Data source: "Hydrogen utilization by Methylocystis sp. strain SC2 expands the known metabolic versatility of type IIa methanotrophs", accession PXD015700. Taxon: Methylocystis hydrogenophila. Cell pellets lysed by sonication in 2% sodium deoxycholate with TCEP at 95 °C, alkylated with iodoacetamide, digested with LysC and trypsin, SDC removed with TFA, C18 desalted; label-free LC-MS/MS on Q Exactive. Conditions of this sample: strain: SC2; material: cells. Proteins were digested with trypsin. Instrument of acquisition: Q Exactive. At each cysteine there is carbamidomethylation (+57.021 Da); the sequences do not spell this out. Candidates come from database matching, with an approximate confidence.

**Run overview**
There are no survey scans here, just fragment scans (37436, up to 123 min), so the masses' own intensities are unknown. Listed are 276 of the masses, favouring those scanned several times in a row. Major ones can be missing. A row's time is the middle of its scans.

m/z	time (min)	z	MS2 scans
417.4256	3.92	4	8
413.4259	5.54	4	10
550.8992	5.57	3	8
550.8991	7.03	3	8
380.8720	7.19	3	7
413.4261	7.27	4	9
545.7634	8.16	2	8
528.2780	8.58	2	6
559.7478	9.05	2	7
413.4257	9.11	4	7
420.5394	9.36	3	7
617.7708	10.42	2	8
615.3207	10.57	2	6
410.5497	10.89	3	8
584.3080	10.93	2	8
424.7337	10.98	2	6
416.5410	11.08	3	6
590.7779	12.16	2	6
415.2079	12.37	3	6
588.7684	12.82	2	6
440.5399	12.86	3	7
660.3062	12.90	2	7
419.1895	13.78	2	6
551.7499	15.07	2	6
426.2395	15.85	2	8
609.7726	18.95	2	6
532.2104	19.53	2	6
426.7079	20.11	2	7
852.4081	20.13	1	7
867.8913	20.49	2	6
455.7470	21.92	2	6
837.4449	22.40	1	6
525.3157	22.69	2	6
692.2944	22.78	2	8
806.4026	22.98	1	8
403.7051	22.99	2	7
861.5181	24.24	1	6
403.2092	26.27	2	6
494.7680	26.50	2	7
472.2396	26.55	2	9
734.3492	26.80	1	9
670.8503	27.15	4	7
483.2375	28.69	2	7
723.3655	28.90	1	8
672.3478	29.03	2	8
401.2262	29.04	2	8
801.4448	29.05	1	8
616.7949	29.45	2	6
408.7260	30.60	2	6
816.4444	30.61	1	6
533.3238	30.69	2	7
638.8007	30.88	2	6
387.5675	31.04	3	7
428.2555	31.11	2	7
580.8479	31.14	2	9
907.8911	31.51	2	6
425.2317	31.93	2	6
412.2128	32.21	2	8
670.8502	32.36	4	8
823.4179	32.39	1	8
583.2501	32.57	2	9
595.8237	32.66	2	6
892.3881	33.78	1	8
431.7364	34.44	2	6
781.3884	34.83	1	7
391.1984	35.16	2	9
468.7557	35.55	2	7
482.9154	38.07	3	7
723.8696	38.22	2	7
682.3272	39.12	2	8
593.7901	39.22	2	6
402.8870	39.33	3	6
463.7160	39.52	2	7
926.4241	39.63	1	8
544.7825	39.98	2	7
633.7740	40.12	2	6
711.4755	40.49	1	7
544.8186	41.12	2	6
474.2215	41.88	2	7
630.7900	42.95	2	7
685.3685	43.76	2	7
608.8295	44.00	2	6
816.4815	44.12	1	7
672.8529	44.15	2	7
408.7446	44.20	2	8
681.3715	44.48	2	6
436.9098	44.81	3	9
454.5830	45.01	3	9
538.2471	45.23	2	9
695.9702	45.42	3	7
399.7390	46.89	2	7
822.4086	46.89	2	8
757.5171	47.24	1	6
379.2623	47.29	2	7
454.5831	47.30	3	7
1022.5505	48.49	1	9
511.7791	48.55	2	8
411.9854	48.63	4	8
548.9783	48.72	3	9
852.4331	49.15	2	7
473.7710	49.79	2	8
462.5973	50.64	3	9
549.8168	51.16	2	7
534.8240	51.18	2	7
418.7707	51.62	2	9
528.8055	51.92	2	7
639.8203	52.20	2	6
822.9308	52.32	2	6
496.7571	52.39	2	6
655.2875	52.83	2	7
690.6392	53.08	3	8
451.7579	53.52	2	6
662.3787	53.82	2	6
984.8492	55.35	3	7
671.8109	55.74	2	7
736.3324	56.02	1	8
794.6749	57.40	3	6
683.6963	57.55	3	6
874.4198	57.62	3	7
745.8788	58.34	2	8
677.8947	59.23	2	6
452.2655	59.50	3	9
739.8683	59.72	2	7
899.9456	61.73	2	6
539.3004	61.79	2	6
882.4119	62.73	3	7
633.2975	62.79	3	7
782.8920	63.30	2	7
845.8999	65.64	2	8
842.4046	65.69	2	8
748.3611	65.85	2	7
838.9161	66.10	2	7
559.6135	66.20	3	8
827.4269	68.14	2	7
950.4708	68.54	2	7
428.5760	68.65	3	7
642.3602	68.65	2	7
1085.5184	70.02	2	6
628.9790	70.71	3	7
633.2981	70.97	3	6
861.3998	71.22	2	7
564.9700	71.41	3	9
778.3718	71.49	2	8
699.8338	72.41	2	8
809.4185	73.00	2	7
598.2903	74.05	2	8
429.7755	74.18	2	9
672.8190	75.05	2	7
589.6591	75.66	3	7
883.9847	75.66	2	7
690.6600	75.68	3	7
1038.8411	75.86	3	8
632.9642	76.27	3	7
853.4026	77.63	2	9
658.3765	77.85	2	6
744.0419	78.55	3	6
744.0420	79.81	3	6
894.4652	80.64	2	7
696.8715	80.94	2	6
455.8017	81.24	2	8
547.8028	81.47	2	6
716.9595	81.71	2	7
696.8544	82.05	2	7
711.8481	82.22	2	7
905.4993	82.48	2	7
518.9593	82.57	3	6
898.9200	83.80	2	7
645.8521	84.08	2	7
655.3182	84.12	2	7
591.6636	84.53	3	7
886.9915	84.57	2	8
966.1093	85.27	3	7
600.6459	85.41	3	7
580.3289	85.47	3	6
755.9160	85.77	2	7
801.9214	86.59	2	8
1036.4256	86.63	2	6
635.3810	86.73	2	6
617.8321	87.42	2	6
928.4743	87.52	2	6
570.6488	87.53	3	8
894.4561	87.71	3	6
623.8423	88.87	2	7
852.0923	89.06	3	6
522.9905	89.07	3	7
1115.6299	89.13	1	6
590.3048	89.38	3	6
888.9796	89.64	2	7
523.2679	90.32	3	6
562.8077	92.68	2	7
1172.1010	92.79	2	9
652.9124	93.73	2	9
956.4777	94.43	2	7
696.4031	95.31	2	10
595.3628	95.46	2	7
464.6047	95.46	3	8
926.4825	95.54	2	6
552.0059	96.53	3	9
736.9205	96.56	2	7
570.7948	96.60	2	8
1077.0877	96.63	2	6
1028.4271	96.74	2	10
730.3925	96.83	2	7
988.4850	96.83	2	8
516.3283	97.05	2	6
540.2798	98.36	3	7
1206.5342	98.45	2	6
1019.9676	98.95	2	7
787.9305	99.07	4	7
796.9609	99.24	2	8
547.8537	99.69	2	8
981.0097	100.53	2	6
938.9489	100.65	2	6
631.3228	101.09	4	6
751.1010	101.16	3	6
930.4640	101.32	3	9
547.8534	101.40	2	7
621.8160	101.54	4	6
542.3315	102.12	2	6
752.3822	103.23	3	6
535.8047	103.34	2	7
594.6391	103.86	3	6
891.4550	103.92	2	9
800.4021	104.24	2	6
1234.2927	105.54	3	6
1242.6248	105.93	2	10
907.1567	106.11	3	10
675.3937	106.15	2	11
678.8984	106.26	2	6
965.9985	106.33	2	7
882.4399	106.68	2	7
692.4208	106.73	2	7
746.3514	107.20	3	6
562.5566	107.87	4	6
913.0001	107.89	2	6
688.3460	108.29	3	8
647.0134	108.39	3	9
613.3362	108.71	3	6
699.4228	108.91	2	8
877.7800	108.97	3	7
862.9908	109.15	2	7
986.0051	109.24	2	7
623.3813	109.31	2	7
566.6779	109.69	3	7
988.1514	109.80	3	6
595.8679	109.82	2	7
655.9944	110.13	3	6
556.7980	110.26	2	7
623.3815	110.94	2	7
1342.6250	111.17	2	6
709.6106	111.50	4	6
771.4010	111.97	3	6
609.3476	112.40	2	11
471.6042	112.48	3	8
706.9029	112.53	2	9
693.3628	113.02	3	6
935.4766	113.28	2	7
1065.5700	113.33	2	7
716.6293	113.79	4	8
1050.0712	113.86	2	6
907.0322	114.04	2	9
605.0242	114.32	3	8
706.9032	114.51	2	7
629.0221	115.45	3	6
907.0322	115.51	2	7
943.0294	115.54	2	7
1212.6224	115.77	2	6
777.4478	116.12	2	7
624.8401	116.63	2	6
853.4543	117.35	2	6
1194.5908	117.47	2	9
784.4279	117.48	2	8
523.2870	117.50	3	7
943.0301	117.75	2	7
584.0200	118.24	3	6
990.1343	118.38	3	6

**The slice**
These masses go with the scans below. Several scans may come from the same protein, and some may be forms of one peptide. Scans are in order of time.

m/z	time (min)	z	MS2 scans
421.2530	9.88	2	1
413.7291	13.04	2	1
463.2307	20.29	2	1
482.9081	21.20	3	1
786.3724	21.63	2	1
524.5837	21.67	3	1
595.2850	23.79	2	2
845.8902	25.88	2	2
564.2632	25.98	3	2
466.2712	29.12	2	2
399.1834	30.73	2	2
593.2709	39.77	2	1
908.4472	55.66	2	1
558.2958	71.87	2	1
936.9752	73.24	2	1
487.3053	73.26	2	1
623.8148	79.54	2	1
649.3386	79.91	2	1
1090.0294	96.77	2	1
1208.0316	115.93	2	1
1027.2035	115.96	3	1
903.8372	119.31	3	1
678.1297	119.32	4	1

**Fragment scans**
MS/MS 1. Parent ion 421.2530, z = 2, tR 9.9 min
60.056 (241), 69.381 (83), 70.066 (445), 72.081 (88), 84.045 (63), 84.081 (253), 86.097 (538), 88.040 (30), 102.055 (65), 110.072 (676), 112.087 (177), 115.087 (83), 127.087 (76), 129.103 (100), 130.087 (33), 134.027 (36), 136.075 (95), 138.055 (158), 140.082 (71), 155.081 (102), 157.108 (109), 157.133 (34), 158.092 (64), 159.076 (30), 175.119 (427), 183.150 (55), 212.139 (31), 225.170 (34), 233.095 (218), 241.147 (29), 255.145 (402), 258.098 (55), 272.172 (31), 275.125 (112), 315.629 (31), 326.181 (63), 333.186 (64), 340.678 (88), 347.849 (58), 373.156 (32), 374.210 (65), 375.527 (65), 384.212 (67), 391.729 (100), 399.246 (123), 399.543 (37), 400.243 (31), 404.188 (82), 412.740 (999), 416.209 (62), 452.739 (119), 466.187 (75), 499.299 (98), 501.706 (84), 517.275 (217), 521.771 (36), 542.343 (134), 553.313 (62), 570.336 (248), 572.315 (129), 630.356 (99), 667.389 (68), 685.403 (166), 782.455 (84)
Marked peaks:
175.119 y1
272.172 y2
572.315 y5
685.403 y6
499.299 b4
570.336 b5
667.389 b6
157.108 y1-18
158.092 y1-17
255.145 y2-17
326.181 y3-17
241.147 b4-18^2+
553.313 b5-17
542.343 a5
412.740 prec-17^2+
70.066 imm P
84.045 imm Q-17
86.097 imm L/I
112.087 imm R-17
Assignment: RLTQAPR (high)
From: Pyrroloquinoline-quinone synthase (pqqC, A0ABX6EKJ2, Methylocystis rosea)

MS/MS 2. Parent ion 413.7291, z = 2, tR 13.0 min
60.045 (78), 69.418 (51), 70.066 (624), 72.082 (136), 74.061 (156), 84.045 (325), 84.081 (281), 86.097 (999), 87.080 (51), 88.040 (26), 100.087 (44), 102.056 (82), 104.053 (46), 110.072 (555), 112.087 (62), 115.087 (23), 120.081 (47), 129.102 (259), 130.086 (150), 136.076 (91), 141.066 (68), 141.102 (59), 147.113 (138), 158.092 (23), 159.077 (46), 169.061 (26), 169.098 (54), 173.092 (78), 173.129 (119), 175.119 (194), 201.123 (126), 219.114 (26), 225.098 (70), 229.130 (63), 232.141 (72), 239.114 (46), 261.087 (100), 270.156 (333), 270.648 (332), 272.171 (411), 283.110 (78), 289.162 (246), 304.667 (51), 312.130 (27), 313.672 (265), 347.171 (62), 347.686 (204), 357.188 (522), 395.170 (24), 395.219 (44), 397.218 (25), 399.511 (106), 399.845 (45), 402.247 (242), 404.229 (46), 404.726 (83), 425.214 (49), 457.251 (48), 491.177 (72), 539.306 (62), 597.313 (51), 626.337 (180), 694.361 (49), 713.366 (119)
Marked peaks:
175.119 y1
232.141 y2
289.162 y3
402.247 y4
539.306 y5
270.156 y5^2+
626.337 y6
313.672 y6^2+
713.366 y7
357.188 y7^2+
201.123 b2
425.214 b4
158.092 y1-17
304.667 y6-18^2+
173.129 a2
397.218 a4
404.726 prec-18^2+
225.098 SH internal
312.130 SSH internal
60.045 imm S
86.097 imm L/I
110.072 imm H
112.087 imm R-17
Assignment: ISSHIGGR (high)
From: TldD/PmbA family protein (F7D13_03925, A0ABX6EEI4, Methylocystis rosea)

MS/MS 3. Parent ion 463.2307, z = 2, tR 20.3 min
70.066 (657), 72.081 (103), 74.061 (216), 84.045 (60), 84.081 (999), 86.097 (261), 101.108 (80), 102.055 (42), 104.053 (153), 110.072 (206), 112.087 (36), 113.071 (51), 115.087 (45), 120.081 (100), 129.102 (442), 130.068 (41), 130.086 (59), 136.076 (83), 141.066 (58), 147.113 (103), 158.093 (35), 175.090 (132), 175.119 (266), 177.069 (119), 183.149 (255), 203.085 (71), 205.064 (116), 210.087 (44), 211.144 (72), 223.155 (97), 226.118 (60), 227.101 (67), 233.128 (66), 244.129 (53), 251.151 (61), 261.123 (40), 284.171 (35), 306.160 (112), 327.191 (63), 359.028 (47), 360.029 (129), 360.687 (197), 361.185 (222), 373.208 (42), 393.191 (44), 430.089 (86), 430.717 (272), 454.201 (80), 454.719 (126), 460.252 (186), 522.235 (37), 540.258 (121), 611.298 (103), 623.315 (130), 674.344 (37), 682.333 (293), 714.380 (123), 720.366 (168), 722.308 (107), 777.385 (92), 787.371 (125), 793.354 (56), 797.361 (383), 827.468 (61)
Marked peaks:
175.119 y1
393.191 y3
540.258 y4
611.298 y5
682.333 y6
797.361 y7
244.129 b2
158.093 y1-17
226.118 b2-18
227.101 b2-17
101.108 a1
454.719 prec-17^2+
84.081 imm K-17
104.053 imm M
112.087 imm R-17
120.081 imm F
Assignment: KDAAFMSR (high)
From: Pyrroloquinoline-quinone synthase (pqqC, A0ABX6EKJ2, Methylocystis rosea)

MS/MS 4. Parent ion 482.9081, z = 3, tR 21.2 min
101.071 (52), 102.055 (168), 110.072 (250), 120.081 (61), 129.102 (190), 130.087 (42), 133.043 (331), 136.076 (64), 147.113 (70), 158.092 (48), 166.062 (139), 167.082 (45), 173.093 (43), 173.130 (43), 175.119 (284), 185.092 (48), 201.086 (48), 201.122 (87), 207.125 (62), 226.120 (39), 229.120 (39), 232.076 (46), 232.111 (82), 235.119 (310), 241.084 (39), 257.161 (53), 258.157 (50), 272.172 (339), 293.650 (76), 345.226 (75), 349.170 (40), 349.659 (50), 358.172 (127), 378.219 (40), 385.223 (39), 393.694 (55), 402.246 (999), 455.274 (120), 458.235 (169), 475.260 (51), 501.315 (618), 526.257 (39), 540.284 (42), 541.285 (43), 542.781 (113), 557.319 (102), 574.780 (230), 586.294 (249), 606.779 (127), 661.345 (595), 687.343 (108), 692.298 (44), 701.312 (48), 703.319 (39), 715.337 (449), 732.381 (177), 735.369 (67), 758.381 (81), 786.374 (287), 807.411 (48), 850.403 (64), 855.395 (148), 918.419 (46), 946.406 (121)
Marked peaks:
175.119 y1
345.226 y3
402.246 y4
501.315 y5
661.345 y6
732.381 y7
258.157 b2
458.235 b4
586.294 b5
293.650 b5^2+
715.337 b6
358.172 b6^2+
786.374 b7
393.694 b7^2+
946.406 b8
158.092 y1-17
257.161 y2-17
385.223 y4-17
349.170 b6-18^2+
349.659 b6-17^2+
687.343 a6
758.381 a7
173.093 AE-28 internal
201.086 AE internal
232.076 AC internal
101.071 imm Q
102.055 imm E
133.043 imm C(cam)
Assignment: TRAEQEACVGAVR (high)
From: Pyrroloquinoline-quinone synthase (pqqC, A0ABX6EKJ2, Methylocystis rosea)

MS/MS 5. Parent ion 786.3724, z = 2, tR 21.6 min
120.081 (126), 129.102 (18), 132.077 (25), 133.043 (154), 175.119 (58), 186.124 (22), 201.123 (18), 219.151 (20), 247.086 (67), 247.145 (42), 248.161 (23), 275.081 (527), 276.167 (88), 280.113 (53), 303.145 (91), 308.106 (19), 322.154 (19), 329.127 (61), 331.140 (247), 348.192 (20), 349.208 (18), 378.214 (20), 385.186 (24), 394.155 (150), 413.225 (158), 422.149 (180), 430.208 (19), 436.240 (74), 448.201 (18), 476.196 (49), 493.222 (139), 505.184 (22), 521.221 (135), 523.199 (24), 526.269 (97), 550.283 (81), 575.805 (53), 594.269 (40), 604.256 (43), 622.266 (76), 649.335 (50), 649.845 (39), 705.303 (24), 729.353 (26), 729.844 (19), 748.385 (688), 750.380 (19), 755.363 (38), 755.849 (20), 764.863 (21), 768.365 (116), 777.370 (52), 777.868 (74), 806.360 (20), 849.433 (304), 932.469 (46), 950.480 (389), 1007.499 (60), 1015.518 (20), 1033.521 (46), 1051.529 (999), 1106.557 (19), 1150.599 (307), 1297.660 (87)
Marked peaks:
175.119 y1
276.167 y2
413.225 y3
550.283 y4
748.385 y6
849.433 y7
950.480 y8
1051.529 y9
526.269 y9^2+
1150.599 y10
575.805 y10^2+
1297.660 y11
649.335 y11^2+
729.353 y12^2+
275.081 b3
422.149 b4
521.221 b5
622.266 b6
932.469 y8-18
1033.521 y9-18
604.256 b6-18
705.303 b7-18
247.086 a3
394.155 a4
493.222 a5
594.269 a6
777.370 prec-18^2+
201.123 VT internal
219.151 FV-28 internal
247.145 FV internal
280.113 CF-28 internal
308.106 CF internal
348.192 FVT internal
120.081 imm F
133.043 imm C(cam)
777.868 prec-18^2+ M+1
Assignment: GGCFVTTTPTHHTR (high)
From: Uncharacterized protein (EHO51_00880, A0A3G8M0I6, Methylocystis rosea)

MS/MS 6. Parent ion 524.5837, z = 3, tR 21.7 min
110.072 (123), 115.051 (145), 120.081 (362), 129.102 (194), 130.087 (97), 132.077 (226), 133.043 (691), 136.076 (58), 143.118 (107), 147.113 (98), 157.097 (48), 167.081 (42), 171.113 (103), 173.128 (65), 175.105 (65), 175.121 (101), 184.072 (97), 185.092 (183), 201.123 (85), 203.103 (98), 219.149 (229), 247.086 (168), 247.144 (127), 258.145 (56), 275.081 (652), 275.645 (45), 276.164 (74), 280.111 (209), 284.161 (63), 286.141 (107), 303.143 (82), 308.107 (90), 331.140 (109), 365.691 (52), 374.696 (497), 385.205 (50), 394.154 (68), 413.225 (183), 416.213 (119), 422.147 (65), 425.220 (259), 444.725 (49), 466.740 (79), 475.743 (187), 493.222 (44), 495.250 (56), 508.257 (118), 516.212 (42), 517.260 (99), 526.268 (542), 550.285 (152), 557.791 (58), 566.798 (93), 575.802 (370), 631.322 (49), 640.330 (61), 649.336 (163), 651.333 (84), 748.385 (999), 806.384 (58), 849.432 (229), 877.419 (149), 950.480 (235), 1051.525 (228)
The same neutral mass as scan 5, in a different charge state and at about the same time. The peaks in common include that scan's y4, y6, y7, y8, y9, y9^2+, y10^2+ and y11^2+.
Marked peaks:
175.121 y1
276.164 y2
413.225 y3
550.285 y4
275.645 y4^2+
651.333 y5
748.385 y6
374.696 y6^2+
849.432 y7
425.220 y7^2+
950.480 y8
475.743 y8^2+
1051.525 y9
526.268 y9^2+
575.802 y10^2+
649.336 y11^2+
115.051 b2
275.081 b3
422.147 b4
365.691 y6-18^2+
416.213 y7-18^2+
466.740 y8-18^2+
517.260 y9-18^2+
566.798 y10-18^2+
640.330 y11-18^2+
247.086 a3
394.154 a4
173.128 VT-28 internal
185.092 TT-18 internal
201.123 VT internal
203.103 TT internal
219.149 FV-28 internal
247.144 FV internal
280.111 CF-28 internal
308.107 CF internal
110.072 imm H
120.081 imm F
133.043 imm C(cam)
Assignment: GGCFVTTTPTHHTR (high)
From: Uncharacterized protein (EHO51_00880, A0A3G8M0I6, Methylocystis rosea)

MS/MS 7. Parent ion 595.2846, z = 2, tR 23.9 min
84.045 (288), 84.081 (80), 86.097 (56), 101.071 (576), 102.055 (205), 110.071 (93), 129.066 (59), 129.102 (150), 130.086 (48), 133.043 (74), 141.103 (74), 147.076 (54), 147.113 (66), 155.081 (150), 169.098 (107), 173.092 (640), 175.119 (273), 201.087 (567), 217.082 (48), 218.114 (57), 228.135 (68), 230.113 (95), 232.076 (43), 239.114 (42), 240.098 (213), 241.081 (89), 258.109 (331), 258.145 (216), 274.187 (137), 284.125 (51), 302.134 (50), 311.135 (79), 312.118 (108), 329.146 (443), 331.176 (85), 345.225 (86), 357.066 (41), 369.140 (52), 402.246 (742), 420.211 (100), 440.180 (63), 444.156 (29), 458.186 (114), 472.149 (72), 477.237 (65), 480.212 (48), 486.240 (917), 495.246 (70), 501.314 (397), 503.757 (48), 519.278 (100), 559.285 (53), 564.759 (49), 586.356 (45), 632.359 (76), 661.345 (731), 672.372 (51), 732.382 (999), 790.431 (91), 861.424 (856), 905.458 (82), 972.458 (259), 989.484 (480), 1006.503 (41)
Against scan 4, the neutral mass is about 257.15 Da lighter. The peaks in common include scan 4's y1, y3, y4, y5, y6 and y7. Moved by the same mass: scan 4's b4 to 201.087 (b2 here), b5 to 329.146 (b3 here), b6 to 458.186 (b4 here).
Marked peaks:
175.119 y1
274.187 y2
345.225 y3
402.246 y4
501.314 y5
661.345 y6
331.176 y6^2+
732.382 y7
861.424 y8
989.484 y9
495.246 y9^2+
201.087 b2
329.146 b3
458.186 b4
972.458 y9-17
486.240 y9-18^2+
311.135 b3-18
312.118 b3-17
440.180 b4-18
173.092 a2
129.066 GA internal
228.135 VGA internal
230.113 EQ-28 internal
232.076 AC internal
240.098 EQ-18 internal
258.109 EQ internal
84.045 imm E-18
101.071 imm Q
102.055 imm E
133.043 imm C(cam)
Assignment: AEQEACVGAVR (high)
From: Pyrroloquinoline-quinone synthase (pqqC, A0ABX6EKJ2, Methylocystis rosea)

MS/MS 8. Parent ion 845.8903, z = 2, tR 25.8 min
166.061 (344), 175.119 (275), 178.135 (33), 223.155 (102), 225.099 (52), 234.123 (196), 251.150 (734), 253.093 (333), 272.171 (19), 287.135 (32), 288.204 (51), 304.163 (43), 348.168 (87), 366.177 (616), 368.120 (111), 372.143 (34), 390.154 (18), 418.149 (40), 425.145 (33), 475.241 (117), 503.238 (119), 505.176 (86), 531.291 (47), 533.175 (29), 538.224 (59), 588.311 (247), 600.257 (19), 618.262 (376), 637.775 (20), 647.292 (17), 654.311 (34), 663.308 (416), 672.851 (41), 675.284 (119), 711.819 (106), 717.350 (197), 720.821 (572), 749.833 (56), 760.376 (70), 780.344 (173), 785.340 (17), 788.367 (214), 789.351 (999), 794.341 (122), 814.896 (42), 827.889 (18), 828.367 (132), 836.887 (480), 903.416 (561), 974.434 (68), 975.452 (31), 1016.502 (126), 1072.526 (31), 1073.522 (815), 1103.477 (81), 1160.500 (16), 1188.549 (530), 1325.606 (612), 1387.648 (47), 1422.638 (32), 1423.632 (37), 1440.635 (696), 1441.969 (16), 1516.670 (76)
Marked peaks:
175.119 y1
304.163 y2
531.291 y5
588.311 y6
717.350 y7
903.416 y9
1016.502 y10
1073.522 y11
1188.549 y12
1325.606 y13
663.308 y13^2+
1440.635 y14
720.821 y14^2+
789.351 y15^2+
251.150 b2
366.177 b3
503.238 b4
618.262 b5
675.284 b6
788.367 b7
974.434 b9
1103.477 b10
1160.500 b11
637.775 b13^2+
1516.670 b15
287.135 y2-17
711.819 y14-18^2+
780.344 y15-18^2+
348.168 b3-18
600.257 b5-18
749.833 b15-18^2+
223.155 a2
475.241 a4
647.292 a6
760.376 a7
836.887 prec-18^2+
225.099 HD-28 internal
253.093 HD internal
368.120 DHD internal
390.154 HDH internal
425.145 DHDG internal
505.176 HDHD internal
Assignment: IHDHDGLGEEGGGIER (high)
From: Pyrroloquinoline-quinone synthase (pqqC, A0ABX6EKJ2, Methylocystis rosea)

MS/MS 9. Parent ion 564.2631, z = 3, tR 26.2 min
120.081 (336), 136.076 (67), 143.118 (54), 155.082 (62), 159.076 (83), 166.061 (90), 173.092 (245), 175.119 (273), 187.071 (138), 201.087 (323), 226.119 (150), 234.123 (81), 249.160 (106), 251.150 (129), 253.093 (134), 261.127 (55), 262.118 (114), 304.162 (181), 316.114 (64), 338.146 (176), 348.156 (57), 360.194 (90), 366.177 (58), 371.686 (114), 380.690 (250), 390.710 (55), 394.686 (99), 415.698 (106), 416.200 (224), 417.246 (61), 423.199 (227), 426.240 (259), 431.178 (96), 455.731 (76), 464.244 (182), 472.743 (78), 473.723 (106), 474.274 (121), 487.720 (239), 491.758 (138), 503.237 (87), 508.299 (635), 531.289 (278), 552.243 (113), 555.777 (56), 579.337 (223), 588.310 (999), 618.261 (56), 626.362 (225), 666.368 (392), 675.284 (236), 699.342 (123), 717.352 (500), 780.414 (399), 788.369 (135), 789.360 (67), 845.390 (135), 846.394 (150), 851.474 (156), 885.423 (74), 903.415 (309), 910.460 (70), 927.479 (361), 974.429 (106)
The same neutral mass as scan 8, at another charge and at about the same time. Shared peaks include scan 8's b7, b9, y1, y2, y5, y6, y7 and y9.
Marked peaks:
175.119 y1
304.162 y2
417.246 y3
531.289 y5
588.310 y6
717.352 y7
846.394 y8
903.415 y9
251.150 b2
366.177 b3
503.237 b4
618.261 b5
675.284 b6
338.146 b6^2+
788.369 b7
394.686 b7^2+
845.390 b8
423.199 b8^2+
974.429 b9
487.720 b9^2+
552.243 b10^2+
699.342 y7-18
159.076 GE-28 internal
187.071 GE internal
253.093 HD internal
316.114 GEE internal
Assignment: IHDHDGLGEEGGGIER (high)
From: Pyrroloquinoline-quinone synthase (pqqC, A0ABX6EKJ2, Methylocystis rosea)

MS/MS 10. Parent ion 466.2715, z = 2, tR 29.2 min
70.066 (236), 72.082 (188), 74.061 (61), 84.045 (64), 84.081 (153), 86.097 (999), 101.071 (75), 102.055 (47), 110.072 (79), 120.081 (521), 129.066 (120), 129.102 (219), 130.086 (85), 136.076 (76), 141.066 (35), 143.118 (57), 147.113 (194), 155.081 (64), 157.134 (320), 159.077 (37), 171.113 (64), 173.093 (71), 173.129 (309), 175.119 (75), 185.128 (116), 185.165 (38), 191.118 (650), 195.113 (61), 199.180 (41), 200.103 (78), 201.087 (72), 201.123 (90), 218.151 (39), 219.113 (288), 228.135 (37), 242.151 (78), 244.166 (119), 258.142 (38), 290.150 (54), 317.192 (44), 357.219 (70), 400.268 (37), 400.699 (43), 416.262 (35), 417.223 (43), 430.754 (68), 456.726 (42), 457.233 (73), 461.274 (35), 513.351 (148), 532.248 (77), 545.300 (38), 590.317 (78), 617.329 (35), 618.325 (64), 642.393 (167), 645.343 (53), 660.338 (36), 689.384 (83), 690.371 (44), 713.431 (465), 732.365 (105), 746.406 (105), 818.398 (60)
Marked peaks:
147.113 y1
244.166 y2
400.268 y3
513.351 y4
642.393 y5
713.431 y6
357.219 y6^2+
430.754 y7^2+
219.113 b2
290.150 b3
129.102 y1-18
130.086 y1-17
191.118 a2
173.093 AE-28 internal
201.087 AE internal
70.066 imm P
84.045 imm E-18
84.081 imm K-17
86.097 imm L/I
102.055 imm E
120.081 imm F
Assignment: AFAEIRPK (high)
From: GMP synthase [glutamine-hydrolyzing] (guaA, A0ABX6ECS8, Methylocystis rosea)

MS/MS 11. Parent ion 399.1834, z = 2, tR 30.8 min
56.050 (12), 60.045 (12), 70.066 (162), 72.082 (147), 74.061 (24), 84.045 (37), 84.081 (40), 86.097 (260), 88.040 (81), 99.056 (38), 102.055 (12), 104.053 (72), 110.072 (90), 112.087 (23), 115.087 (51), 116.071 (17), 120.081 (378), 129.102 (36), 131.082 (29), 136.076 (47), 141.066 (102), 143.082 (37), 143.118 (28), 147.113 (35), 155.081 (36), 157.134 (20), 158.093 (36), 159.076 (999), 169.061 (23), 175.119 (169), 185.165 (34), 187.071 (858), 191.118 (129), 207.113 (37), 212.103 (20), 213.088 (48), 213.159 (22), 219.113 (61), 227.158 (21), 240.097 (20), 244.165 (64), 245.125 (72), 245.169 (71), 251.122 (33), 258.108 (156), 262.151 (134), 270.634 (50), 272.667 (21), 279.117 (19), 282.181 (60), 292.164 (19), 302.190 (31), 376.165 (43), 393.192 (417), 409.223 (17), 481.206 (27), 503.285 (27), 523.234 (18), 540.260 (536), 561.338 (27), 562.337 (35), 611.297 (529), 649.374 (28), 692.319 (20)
Against scan 3, the neutral mass is about 128.09 Da lighter. The peaks in common include scan 3's y1, y3, y4 and y5.
Marked peaks:
175.119 y1
262.151 y2
393.192 y3
540.260 y4
270.634 y4^2+
611.297 y5
187.071 b2
258.108 b3
158.093 y1-17
245.125 y2-17
376.165 y3-17
523.234 y4-17
169.061 b2-18
240.097 b3-18
88.040 a1
159.076 a2
115.087 AA-28 internal
143.082 AA internal
191.118 AF-28 internal
219.113 AF internal
251.122 FM-28 internal
279.117 FM internal
60.045 imm S
104.053 imm M
112.087 imm R-17
120.081 imm F
Assignment: DAAFMSR (high)
From: Pyrroloquinoline-quinone synthase (pqqC, A0ABX6EKJ2, Methylocystis rosea)

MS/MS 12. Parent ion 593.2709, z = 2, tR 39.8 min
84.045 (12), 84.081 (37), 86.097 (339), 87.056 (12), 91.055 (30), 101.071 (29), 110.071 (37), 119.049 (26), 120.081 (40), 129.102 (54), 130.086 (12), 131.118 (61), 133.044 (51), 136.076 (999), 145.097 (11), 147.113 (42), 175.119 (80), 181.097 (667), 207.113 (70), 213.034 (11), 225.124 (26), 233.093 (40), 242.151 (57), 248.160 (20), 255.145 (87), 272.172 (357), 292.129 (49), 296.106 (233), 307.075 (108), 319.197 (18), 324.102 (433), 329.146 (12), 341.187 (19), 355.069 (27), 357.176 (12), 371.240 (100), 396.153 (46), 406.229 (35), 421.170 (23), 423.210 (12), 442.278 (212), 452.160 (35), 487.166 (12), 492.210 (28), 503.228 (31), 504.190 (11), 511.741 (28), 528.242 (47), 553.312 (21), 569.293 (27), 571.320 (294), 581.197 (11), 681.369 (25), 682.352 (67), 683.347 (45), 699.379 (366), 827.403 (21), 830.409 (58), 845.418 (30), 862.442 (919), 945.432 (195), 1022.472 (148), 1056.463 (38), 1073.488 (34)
Marked peaks:
175.119 y1
272.172 y2
371.240 y3
442.278 y4
571.320 y5
699.379 y6
862.442 y7
1022.472 y8
511.741 y8^2+
324.102 b2
487.166 b3
255.145 y2-17
553.312 y5-18
681.369 y6-18
682.352 y6-17
341.187 y6-18^2+
845.418 y7-17
423.210 y7-17^2+
503.228 y8-17^2+
296.106 a2
292.129 YQ internal
329.146 QEA internal
421.170 YQE internal
452.160 CYQ internal
492.210 YQEA internal
84.045 imm E-18
101.071 imm Q
133.044 imm C(cam)
136.076 imm Y
Assignment: YCYQEAVPR (high)
From: Pyrroloquinoline-quinone synthase (pqqC, A0ABX6EKJ2, Methylocystis rosea)

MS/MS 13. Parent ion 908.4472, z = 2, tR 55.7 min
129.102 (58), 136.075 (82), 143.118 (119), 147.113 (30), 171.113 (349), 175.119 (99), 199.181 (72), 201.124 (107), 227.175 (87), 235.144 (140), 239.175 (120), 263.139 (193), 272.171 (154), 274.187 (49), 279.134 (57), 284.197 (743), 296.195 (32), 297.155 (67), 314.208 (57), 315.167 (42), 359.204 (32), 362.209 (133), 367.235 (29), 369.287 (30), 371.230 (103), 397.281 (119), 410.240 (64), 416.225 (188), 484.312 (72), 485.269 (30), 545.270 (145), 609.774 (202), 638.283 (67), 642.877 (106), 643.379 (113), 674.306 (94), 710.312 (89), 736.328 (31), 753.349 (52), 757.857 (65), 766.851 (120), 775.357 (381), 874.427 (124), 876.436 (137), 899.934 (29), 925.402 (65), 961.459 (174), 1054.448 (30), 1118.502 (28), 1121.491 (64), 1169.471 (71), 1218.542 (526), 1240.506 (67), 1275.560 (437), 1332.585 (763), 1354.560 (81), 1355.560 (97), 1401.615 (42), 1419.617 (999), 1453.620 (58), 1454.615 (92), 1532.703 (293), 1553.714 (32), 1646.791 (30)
Marked peaks: none
Assignment: unidentified

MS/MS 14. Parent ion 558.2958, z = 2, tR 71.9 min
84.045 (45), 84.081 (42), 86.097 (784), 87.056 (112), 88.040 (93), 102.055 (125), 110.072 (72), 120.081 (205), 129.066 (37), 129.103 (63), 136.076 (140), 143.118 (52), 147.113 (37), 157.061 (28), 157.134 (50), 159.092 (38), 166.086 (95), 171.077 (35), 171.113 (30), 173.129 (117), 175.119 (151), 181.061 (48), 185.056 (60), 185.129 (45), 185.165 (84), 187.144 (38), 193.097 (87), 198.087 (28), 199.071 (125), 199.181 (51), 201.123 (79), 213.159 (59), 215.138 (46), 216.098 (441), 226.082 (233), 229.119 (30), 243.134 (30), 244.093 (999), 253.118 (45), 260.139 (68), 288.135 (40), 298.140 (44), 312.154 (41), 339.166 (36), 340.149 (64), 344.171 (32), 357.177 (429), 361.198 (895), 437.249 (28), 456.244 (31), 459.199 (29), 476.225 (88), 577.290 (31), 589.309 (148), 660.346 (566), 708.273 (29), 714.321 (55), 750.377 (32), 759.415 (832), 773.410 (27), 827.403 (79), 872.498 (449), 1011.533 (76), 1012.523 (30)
Marked peaks:
175.119 y1
361.198 y2
476.225 y3
589.309 y4
660.346 y5
759.415 y6
872.498 y7
244.093 b2
357.177 b3
456.244 b4
344.171 y2-17
459.199 y3-17
226.082 b2-18
339.166 b3-18
340.149 b3-17
87.056 a1
216.098 a2
143.118 VA-28 internal
157.134 AI-28 internal
171.113 VA internal
185.129 AI internal
185.165 IV-28 internal
201.123 ID-28 internal
213.159 IV internal
215.138 EI-28 internal
229.119 ID internal
243.134 EI internal
84.045 imm E-18
86.097 imm L/I
88.040 imm D
102.055 imm E
159.092 imm W
Assignment: NEIVAIDWR (high)
From: Pyrroloquinoline-quinone synthase (pqqC, A0ABX6EKJ2, Methylocystis rosea)

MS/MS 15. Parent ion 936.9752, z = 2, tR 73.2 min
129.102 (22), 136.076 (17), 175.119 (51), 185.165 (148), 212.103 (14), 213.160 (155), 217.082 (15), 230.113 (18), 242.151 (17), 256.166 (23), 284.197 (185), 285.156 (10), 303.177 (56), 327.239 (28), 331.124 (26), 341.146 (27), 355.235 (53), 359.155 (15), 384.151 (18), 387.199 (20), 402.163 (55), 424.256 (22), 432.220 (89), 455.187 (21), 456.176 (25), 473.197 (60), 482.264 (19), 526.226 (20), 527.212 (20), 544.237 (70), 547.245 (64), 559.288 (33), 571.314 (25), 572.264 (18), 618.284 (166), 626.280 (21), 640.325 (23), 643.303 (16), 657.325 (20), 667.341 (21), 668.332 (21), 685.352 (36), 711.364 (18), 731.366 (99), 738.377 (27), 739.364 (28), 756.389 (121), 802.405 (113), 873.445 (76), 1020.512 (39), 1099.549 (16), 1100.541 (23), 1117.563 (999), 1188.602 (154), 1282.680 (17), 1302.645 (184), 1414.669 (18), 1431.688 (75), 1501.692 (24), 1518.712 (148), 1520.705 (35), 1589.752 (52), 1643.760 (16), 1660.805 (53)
Marked peaks:
175.119 y1
1020.512 y9
1117.563 y10
559.288 y10^2+
1188.602 y11
1302.645 y12
1431.688 y13
1518.712 y14
1589.752 y15
1660.805 y16
213.160 b2
284.197 b3
355.235 b4
571.314 b6
685.352 b7
756.389 b8
1099.549 y10-18
1100.541 y10-17
1414.669 y13-17
1501.692 y14-17
1643.760 y16-17
424.256 b5-18
667.341 b7-18
668.332 b7-17
738.377 b8-18
739.364 b8-17
185.165 a2
327.239 a4
212.103 AAS-18 internal
217.082 SE internal
230.113 AAS internal
256.166 IAA internal
331.124 SEN internal
359.155 AASE internal
402.163 ASEN internal
Assignment: VIAASENAPM[+15.9949]AAIADEKR (high)
From: a variant or close relative of GMP synthase [glutamine-hydrolyzing] (guaA, A0ABX6ECS8, Methylocystis rosea)

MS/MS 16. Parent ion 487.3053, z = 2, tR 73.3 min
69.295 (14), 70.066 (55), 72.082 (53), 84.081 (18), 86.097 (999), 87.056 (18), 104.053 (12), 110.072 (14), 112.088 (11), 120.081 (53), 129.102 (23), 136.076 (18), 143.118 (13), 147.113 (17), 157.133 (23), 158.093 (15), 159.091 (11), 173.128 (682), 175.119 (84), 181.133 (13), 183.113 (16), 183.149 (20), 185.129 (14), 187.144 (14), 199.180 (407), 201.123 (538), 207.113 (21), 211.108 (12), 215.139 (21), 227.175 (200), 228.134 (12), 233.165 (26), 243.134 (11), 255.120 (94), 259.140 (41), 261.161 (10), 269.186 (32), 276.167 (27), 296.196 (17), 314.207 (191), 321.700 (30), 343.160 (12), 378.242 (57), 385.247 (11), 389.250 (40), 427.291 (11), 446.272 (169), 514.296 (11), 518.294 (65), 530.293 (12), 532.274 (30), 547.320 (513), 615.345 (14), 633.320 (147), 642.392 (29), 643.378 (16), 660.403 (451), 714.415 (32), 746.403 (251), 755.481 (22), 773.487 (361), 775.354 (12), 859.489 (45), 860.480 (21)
Marked peaks:
175.119 y1
276.167 y2
389.250 y3
446.272 y4
547.320 y5
660.403 y6
773.487 y7
201.123 b2
314.207 b3
427.291 b4
158.093 y1-17
259.140 y2-17
530.293 y5-17
642.392 y6-18
643.378 y6-17
321.700 y6-18^2+
755.481 y7-18
378.242 y7-18^2+
183.113 b2-18
296.196 b3-18
173.128 a2
187.144 LT-28 internal
215.139 LT internal
385.247 LLTG internal
86.097 imm L/I
112.088 imm R-17
Assignment: SLLLTGLTR (high)
From: TldD/PmbA family protein (F7D13_03925, A0ABX6EEI4, Methylocystis rosea)
Looks chimeric with: LLIDELTR/2 at m/z 486.79, with b2 227.175, y4 518.294, y5 633.320, y6 746.403, y7 859.489

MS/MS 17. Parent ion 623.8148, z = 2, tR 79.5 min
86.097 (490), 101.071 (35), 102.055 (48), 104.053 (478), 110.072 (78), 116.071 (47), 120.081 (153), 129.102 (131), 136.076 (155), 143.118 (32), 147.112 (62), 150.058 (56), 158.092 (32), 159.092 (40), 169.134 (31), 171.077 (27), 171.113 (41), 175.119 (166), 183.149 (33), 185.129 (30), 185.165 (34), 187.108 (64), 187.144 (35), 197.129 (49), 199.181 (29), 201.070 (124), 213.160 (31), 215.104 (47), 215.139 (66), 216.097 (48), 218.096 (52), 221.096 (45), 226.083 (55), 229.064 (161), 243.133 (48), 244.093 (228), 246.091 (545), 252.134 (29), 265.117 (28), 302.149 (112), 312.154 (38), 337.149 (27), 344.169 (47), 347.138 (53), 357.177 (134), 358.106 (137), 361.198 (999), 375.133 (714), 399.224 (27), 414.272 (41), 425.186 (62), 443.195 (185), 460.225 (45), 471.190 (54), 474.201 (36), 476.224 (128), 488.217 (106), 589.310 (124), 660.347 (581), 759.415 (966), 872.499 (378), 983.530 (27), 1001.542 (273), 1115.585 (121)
Compared with scan 14, this peptide measures about 131.04 Da heavier. Recurring here: scan 14's y1, y2, y3, y4, y5, y6 and y7. Shifted by that mass: scan 14's b2 to 375.133 (b3 here), b3 to 488.217 (b4 here).
Marked peaks:
175.119 y1
361.198 y2
476.224 y3
589.310 y4
660.347 y5
759.415 y6
872.499 y7
1001.542 y8
1115.585 y9
246.091 b2
375.133 b3
488.217 b4
158.092 y1-17
344.169 y2-17
983.530 y8-18
229.064 b2-17
358.106 b3-17
471.190 b4-17
218.096 a2
347.138 a3
460.225 a4
143.118 VA-28 internal
171.113 VA internal
185.129 AI internal
185.165 IV-28 internal
213.160 IV internal
215.139 EI-28 internal
216.097 NE-28 internal
226.083 NE-18 internal
243.133 EI internal
244.093 NE internal
357.177 NEI internal
399.224 VAID internal
86.097 imm L/I
102.055 imm E
104.053 imm M
159.092 imm W
Assignment: MNEIVAIDWR (high)
From: Pyrroloquinoline-quinone synthase (pqqC, A0ABX6EKJ2, Methylocystis rosea)

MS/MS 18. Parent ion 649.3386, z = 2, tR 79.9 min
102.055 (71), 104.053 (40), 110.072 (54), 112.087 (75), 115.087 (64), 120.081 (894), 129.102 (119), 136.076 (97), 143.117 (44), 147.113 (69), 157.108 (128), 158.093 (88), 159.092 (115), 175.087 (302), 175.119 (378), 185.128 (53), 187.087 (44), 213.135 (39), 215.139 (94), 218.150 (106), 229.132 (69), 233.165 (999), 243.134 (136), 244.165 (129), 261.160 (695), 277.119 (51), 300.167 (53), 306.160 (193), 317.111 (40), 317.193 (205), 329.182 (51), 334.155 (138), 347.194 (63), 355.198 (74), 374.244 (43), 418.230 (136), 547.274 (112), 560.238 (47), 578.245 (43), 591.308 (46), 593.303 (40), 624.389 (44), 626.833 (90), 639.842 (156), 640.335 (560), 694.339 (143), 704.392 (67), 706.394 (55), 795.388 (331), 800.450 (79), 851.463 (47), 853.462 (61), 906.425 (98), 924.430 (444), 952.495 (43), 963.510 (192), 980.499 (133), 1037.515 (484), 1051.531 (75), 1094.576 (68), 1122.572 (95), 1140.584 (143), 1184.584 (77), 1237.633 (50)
Marked peaks:
147.113 y1
218.150 y2
347.194 y3
418.230 y4
547.274 y5
694.339 y6
795.388 y7
924.430 y8
1037.515 y9
1184.584 y10
261.160 b2
374.244 b3
129.102 y1-18
329.182 y3-18
906.425 y8-18
233.165 a2
640.335 prec-18^2+
215.139 IE-28 internal
243.134 IE internal
277.119 FE internal
102.055 imm E
120.081 imm F
Assignment: LFIETFEAEAK (high)
From: GMP synthase [glutamine-hydrolyzing] (guaA, A0ABX6ECS8, Methylocystis rosea)
Looks chimeric with: RTWFLFEAAR/2 at m/z 648.85, with y1 175.119, y3 317.193, b4 591.308, y5 593.303, b5 704.392, y7 853.462, b7 980.499, b8 1051.531, b9 1122.572, y9 1140.584

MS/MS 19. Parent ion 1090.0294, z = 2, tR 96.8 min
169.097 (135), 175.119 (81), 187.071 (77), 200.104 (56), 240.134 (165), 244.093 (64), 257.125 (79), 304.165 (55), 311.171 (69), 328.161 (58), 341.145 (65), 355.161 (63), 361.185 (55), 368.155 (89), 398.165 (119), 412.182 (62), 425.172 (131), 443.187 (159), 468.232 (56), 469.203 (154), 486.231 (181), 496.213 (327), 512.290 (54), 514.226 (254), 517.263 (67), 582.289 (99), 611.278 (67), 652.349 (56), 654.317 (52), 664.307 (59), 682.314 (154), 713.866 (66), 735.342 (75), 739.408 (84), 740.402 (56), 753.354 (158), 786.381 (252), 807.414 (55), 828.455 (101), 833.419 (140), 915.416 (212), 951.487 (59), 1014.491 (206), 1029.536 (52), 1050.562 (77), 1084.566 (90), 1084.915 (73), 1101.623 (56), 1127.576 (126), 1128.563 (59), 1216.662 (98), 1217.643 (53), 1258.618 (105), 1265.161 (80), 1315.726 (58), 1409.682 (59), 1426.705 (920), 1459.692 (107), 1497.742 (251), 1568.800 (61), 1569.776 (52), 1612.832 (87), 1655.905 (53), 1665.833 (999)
Marked peaks:
582.289 y5
786.381 y7
915.416 y8
1014.491 y9
1127.576 y10
1258.618 y11
1426.705 y13
1497.742 y14
1665.833 y16
833.419 y16^2+
200.104 b3
443.187 b6
514.226 b7
611.278 b8
682.314 b9
753.354 b10
1409.682 y13-17
368.155 b5-18
496.213 b7-18
664.307 b9-18
735.342 b10-18
486.231 a7
654.317 a9
169.097 AP internal
187.071 GE internal
240.134 APA internal
244.093 GEG internal
311.171 APAA internal
512.290 PAMLV internal
Assignment: AAGEGGAPAAPAMLVEGFNFSSK (high)
From: TldD/PmbA family protein (F7D13_03925, A0ABX6EEI4, Methylocystis rosea)

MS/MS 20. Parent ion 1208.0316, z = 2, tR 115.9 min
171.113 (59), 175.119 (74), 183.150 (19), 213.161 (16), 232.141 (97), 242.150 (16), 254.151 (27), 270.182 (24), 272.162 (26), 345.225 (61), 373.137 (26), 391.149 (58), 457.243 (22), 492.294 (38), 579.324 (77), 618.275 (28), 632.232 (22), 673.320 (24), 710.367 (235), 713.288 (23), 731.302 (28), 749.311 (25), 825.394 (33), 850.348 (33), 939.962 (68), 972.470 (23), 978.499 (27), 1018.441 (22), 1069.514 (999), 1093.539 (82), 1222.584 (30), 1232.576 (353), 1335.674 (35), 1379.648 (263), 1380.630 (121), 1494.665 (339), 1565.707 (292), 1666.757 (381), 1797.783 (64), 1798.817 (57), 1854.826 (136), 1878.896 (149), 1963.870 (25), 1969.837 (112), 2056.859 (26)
Marked peaks:
175.119 y1
232.141 y2
345.225 y3
492.294 y4
579.324 y5
710.367 y6
825.394 y7
972.470 y8
1069.514 y9
1232.576 y10
1379.648 y11
1494.665 y12
1565.707 y13
1666.757 y14
1797.783 y15
1854.826 y16
1969.837 y17
2056.859 y18
171.113 b2
272.162 b3
618.275 b7
749.311 b8
254.151 b3-18
731.302 b8-18
391.149 TSSD internal
Assignment: AVTSSDGMTADFYPFDMSFLGR (high)
From: GMP synthase [glutamine-hydrolyzing] (guaA, A0ABX6ECS8, Methylocystis rosea)

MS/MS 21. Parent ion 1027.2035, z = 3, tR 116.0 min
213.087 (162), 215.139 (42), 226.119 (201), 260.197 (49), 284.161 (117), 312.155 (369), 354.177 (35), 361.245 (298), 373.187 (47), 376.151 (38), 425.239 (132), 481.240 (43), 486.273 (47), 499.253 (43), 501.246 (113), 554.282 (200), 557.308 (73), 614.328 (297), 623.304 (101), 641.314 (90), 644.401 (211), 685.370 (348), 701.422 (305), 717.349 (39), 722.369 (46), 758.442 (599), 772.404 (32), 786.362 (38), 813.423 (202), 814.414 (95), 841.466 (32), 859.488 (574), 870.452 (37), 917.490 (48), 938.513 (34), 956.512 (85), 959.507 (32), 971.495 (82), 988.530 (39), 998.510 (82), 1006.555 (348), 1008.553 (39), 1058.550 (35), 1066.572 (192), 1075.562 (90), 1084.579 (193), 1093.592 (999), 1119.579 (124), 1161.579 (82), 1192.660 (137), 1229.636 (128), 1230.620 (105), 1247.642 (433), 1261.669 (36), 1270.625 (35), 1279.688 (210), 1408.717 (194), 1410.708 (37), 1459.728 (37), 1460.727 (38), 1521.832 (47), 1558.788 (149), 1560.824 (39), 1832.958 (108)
Marked peaks:
260.197 y2
361.245 y3
644.401 y6
701.422 y7
758.442 y8
859.488 y9
1006.555 y10
1093.592 y11
1192.660 y12
1279.688 y13
1408.717 y14
1521.832 y15
1832.958 y18
998.510 y19^2+
226.119 b3
354.177 b4
501.246 b5
614.328 b6
685.370 b7
813.423 b8
870.452 b9
971.495 b10
1084.579 b11
1247.642 b12
1459.728 b14
1558.788 b15
841.466 y9-18
1075.562 y11-18
1261.669 y13-18
1066.572 b11-18
1229.636 b12-18
1230.620 b12-17
213.087 PD internal
215.139 TL internal
284.161 PSV internal
312.155 PDV internal
373.187 PQF internal
376.151 YPD internal
425.239 PDVI internal
486.273 PQFL internal
554.282 PDVIE internal
557.308 PQFLA internal
641.314 PDVIES internal
1460.727 b14 M+1
Assignment: GAPQFLAQGTLYPDVIESVSFTGGPSVTIK (high)
From: GMP synthase [glutamine-hydrolyzing] (guaA, A0ABX6ECS8, Methylocystis rosea)

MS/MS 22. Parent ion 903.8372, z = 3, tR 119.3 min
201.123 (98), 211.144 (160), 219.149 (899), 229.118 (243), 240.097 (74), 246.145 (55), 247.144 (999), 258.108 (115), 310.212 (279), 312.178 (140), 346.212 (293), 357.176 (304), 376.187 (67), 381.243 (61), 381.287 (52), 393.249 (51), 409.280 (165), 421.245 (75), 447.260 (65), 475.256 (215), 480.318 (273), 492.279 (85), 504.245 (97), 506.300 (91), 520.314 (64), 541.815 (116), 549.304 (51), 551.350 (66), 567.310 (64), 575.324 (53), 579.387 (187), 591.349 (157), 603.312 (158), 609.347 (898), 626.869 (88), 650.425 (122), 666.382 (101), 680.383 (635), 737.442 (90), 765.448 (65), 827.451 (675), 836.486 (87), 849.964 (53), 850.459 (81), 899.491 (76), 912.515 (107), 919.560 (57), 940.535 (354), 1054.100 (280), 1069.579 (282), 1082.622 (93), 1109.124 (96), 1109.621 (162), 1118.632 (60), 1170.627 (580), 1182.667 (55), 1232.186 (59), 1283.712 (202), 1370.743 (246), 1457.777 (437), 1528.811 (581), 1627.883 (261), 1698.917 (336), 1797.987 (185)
Marked peaks:
312.178 y2
609.347 y5
680.383 y6
827.451 y7
940.535 y8
1069.579 y9
1170.627 y10
1283.712 y11
1370.743 y12
1457.777 y13
1528.811 y14
1627.883 y15
1698.917 y16
849.964 y16^2+
1797.987 y17
899.491 y17^2+
1054.100 y20^2+
1232.186 y23^2+
247.144 b2
346.212 b3
475.256 b4
603.312 b5
912.515 b8
1082.622 b10
1109.124 y21-18^2+
1109.621 y21-17^2+
219.149 a2
447.260 a4
201.123 SL internal
211.144 PL internal
229.118 VE internal
240.097 EQ-18 internal
258.108 EQ internal
310.212 PLV internal
357.176 VEQ internal
409.280 PLVV internal
480.318 PLVVA internal
579.387 PLVVAV internal
850.459 y16^2+ M+1
Assignment: FVVEQPLVVAVASSLTELFAPSIHR (high)
From: Pyrroloquinoline-quinone synthase (pqqC, A0ABX6EKJ2, Methylocystis rosea)

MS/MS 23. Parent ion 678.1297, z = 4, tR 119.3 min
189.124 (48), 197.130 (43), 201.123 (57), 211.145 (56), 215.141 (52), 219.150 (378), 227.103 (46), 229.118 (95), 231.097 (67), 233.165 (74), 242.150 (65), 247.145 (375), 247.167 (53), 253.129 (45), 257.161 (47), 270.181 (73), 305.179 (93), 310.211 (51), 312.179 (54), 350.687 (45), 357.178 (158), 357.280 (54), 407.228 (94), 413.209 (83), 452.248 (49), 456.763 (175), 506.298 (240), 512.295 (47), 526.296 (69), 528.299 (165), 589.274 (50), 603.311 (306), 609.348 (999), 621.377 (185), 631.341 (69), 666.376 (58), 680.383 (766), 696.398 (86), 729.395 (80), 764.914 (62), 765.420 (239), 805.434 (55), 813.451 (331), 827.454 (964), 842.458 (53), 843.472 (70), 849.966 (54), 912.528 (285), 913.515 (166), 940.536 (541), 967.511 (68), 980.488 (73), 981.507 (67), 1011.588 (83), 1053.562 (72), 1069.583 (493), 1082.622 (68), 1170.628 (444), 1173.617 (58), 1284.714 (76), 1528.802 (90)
Same neutral mass as scan 22, in a different charge state and at about the same time. Recurring here: scan 22's y5, y6, y7, y8, y9, y10, y14 and y16^2+.
Marked peaks:
312.179 y2
512.295 y4
609.348 y5
305.179 y5^2+
680.383 y6
827.454 y7
940.536 y8
1069.583 y9
1170.628 y10
729.395 y13^2+
1528.802 y14
764.914 y14^2+
849.966 y16^2+
247.145 b2
603.311 b5
813.451 b7
912.528 b8
1011.588 b9
1082.622 b10
526.296 y9-18^2+
805.434 y15-18^2+
219.150 a2
197.130 LT-18 internal
201.123 SL internal
211.145 PL internal
215.141 LT internal
229.118 VE internal
231.097 TE internal
242.150 AVA internal
270.181 VVA internal
310.211 PLV internal
357.178 VEQ internal
Assignment: FVVEQPLVVAVASSLTELFAPSIHR (high)
From: Pyrroloquinoline-quinone synthase (pqqC, A0ABX6EKJ2, Methylocystis rosea)

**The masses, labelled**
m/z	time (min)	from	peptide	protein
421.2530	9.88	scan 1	RLTQAPR	pqqC
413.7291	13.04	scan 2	ISSHIGGR	TldD/PmbA family protein (A0ABX6EEI4)
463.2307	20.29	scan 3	KDAAFMSR	pqqC
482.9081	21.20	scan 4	TRAEQEACVGAVR	pqqC
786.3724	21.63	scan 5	GGCFVTTTPTHHTR	Uncharacterized protein (A0A3G8M0I6)
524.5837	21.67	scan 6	GGCFVTTTPTHHTR	Uncharacterized protein (A0A3G8M0I6)
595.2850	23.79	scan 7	AEQEACVGAVR	pqqC
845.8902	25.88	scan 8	IHDHDGLGEEGGGIER	pqqC
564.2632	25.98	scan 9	IHDHDGLGEEGGGIER	pqqC
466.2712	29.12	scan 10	AFAEIRPK	guaA
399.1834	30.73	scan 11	DAAFMSR	pqqC
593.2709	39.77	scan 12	YCYQEAVPR	pqqC
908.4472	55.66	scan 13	unknown	-
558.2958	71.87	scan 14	NEIVAIDWR	pqqC
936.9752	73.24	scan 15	VIAASENAPM[+15.9949]AAIADEKR	a variant or close relative of guaA
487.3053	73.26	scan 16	SLLLTGLTR	TldD/PmbA family protein (A0ABX6EEI4)
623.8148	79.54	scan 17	MNEIVAIDWR	pqqC
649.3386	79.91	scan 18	LFIETFEAEAK	guaA
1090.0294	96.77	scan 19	AAGEGGAPAAPAMLVEGFNFSSK	TldD/PmbA family protein (A0ABX6EEI4)
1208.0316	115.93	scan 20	AVTSSDGMTADFYPFDMSFLGR	guaA
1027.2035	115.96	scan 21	GAPQFLAQGTLYPDVIESVSFTGGPSVTIK	guaA
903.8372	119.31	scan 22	FVVEQPLVVAVASSLTELFAPSIHR	pqqC
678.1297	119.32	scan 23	FVVEQPLVVAVASSLTELFAPSIHR	pqqC

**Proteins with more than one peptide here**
- Scans 1, 3, 4, 7, 8, 9, 11, 12, 14, 17, 22 and 23: 10 peptides of Pyrroloquinoline-quinone synthase (pqqC, A0ABX6EKJ2, Methylocystis rosea). These scans cover residues 1-10, 60-76, 90-105, 140-164, 188-194 and 209-221 of its 256 residues.
- Scans 2, 16 and 19: 3 peptides of TldD/PmbA family protein (F7D13_03925, A0ABX6EEI4, Methylocystis rosea). These scans cover residues 56-63, 367-375 and 418-440 of its 444 residues.
- Scans 10, 15, 18, 20 and 21: 5 peptides of GMP synthase [glutamine-hydrolyzing] (guaA, A0ABX6ECS8, Methylocystis rosea) or of its close relatives.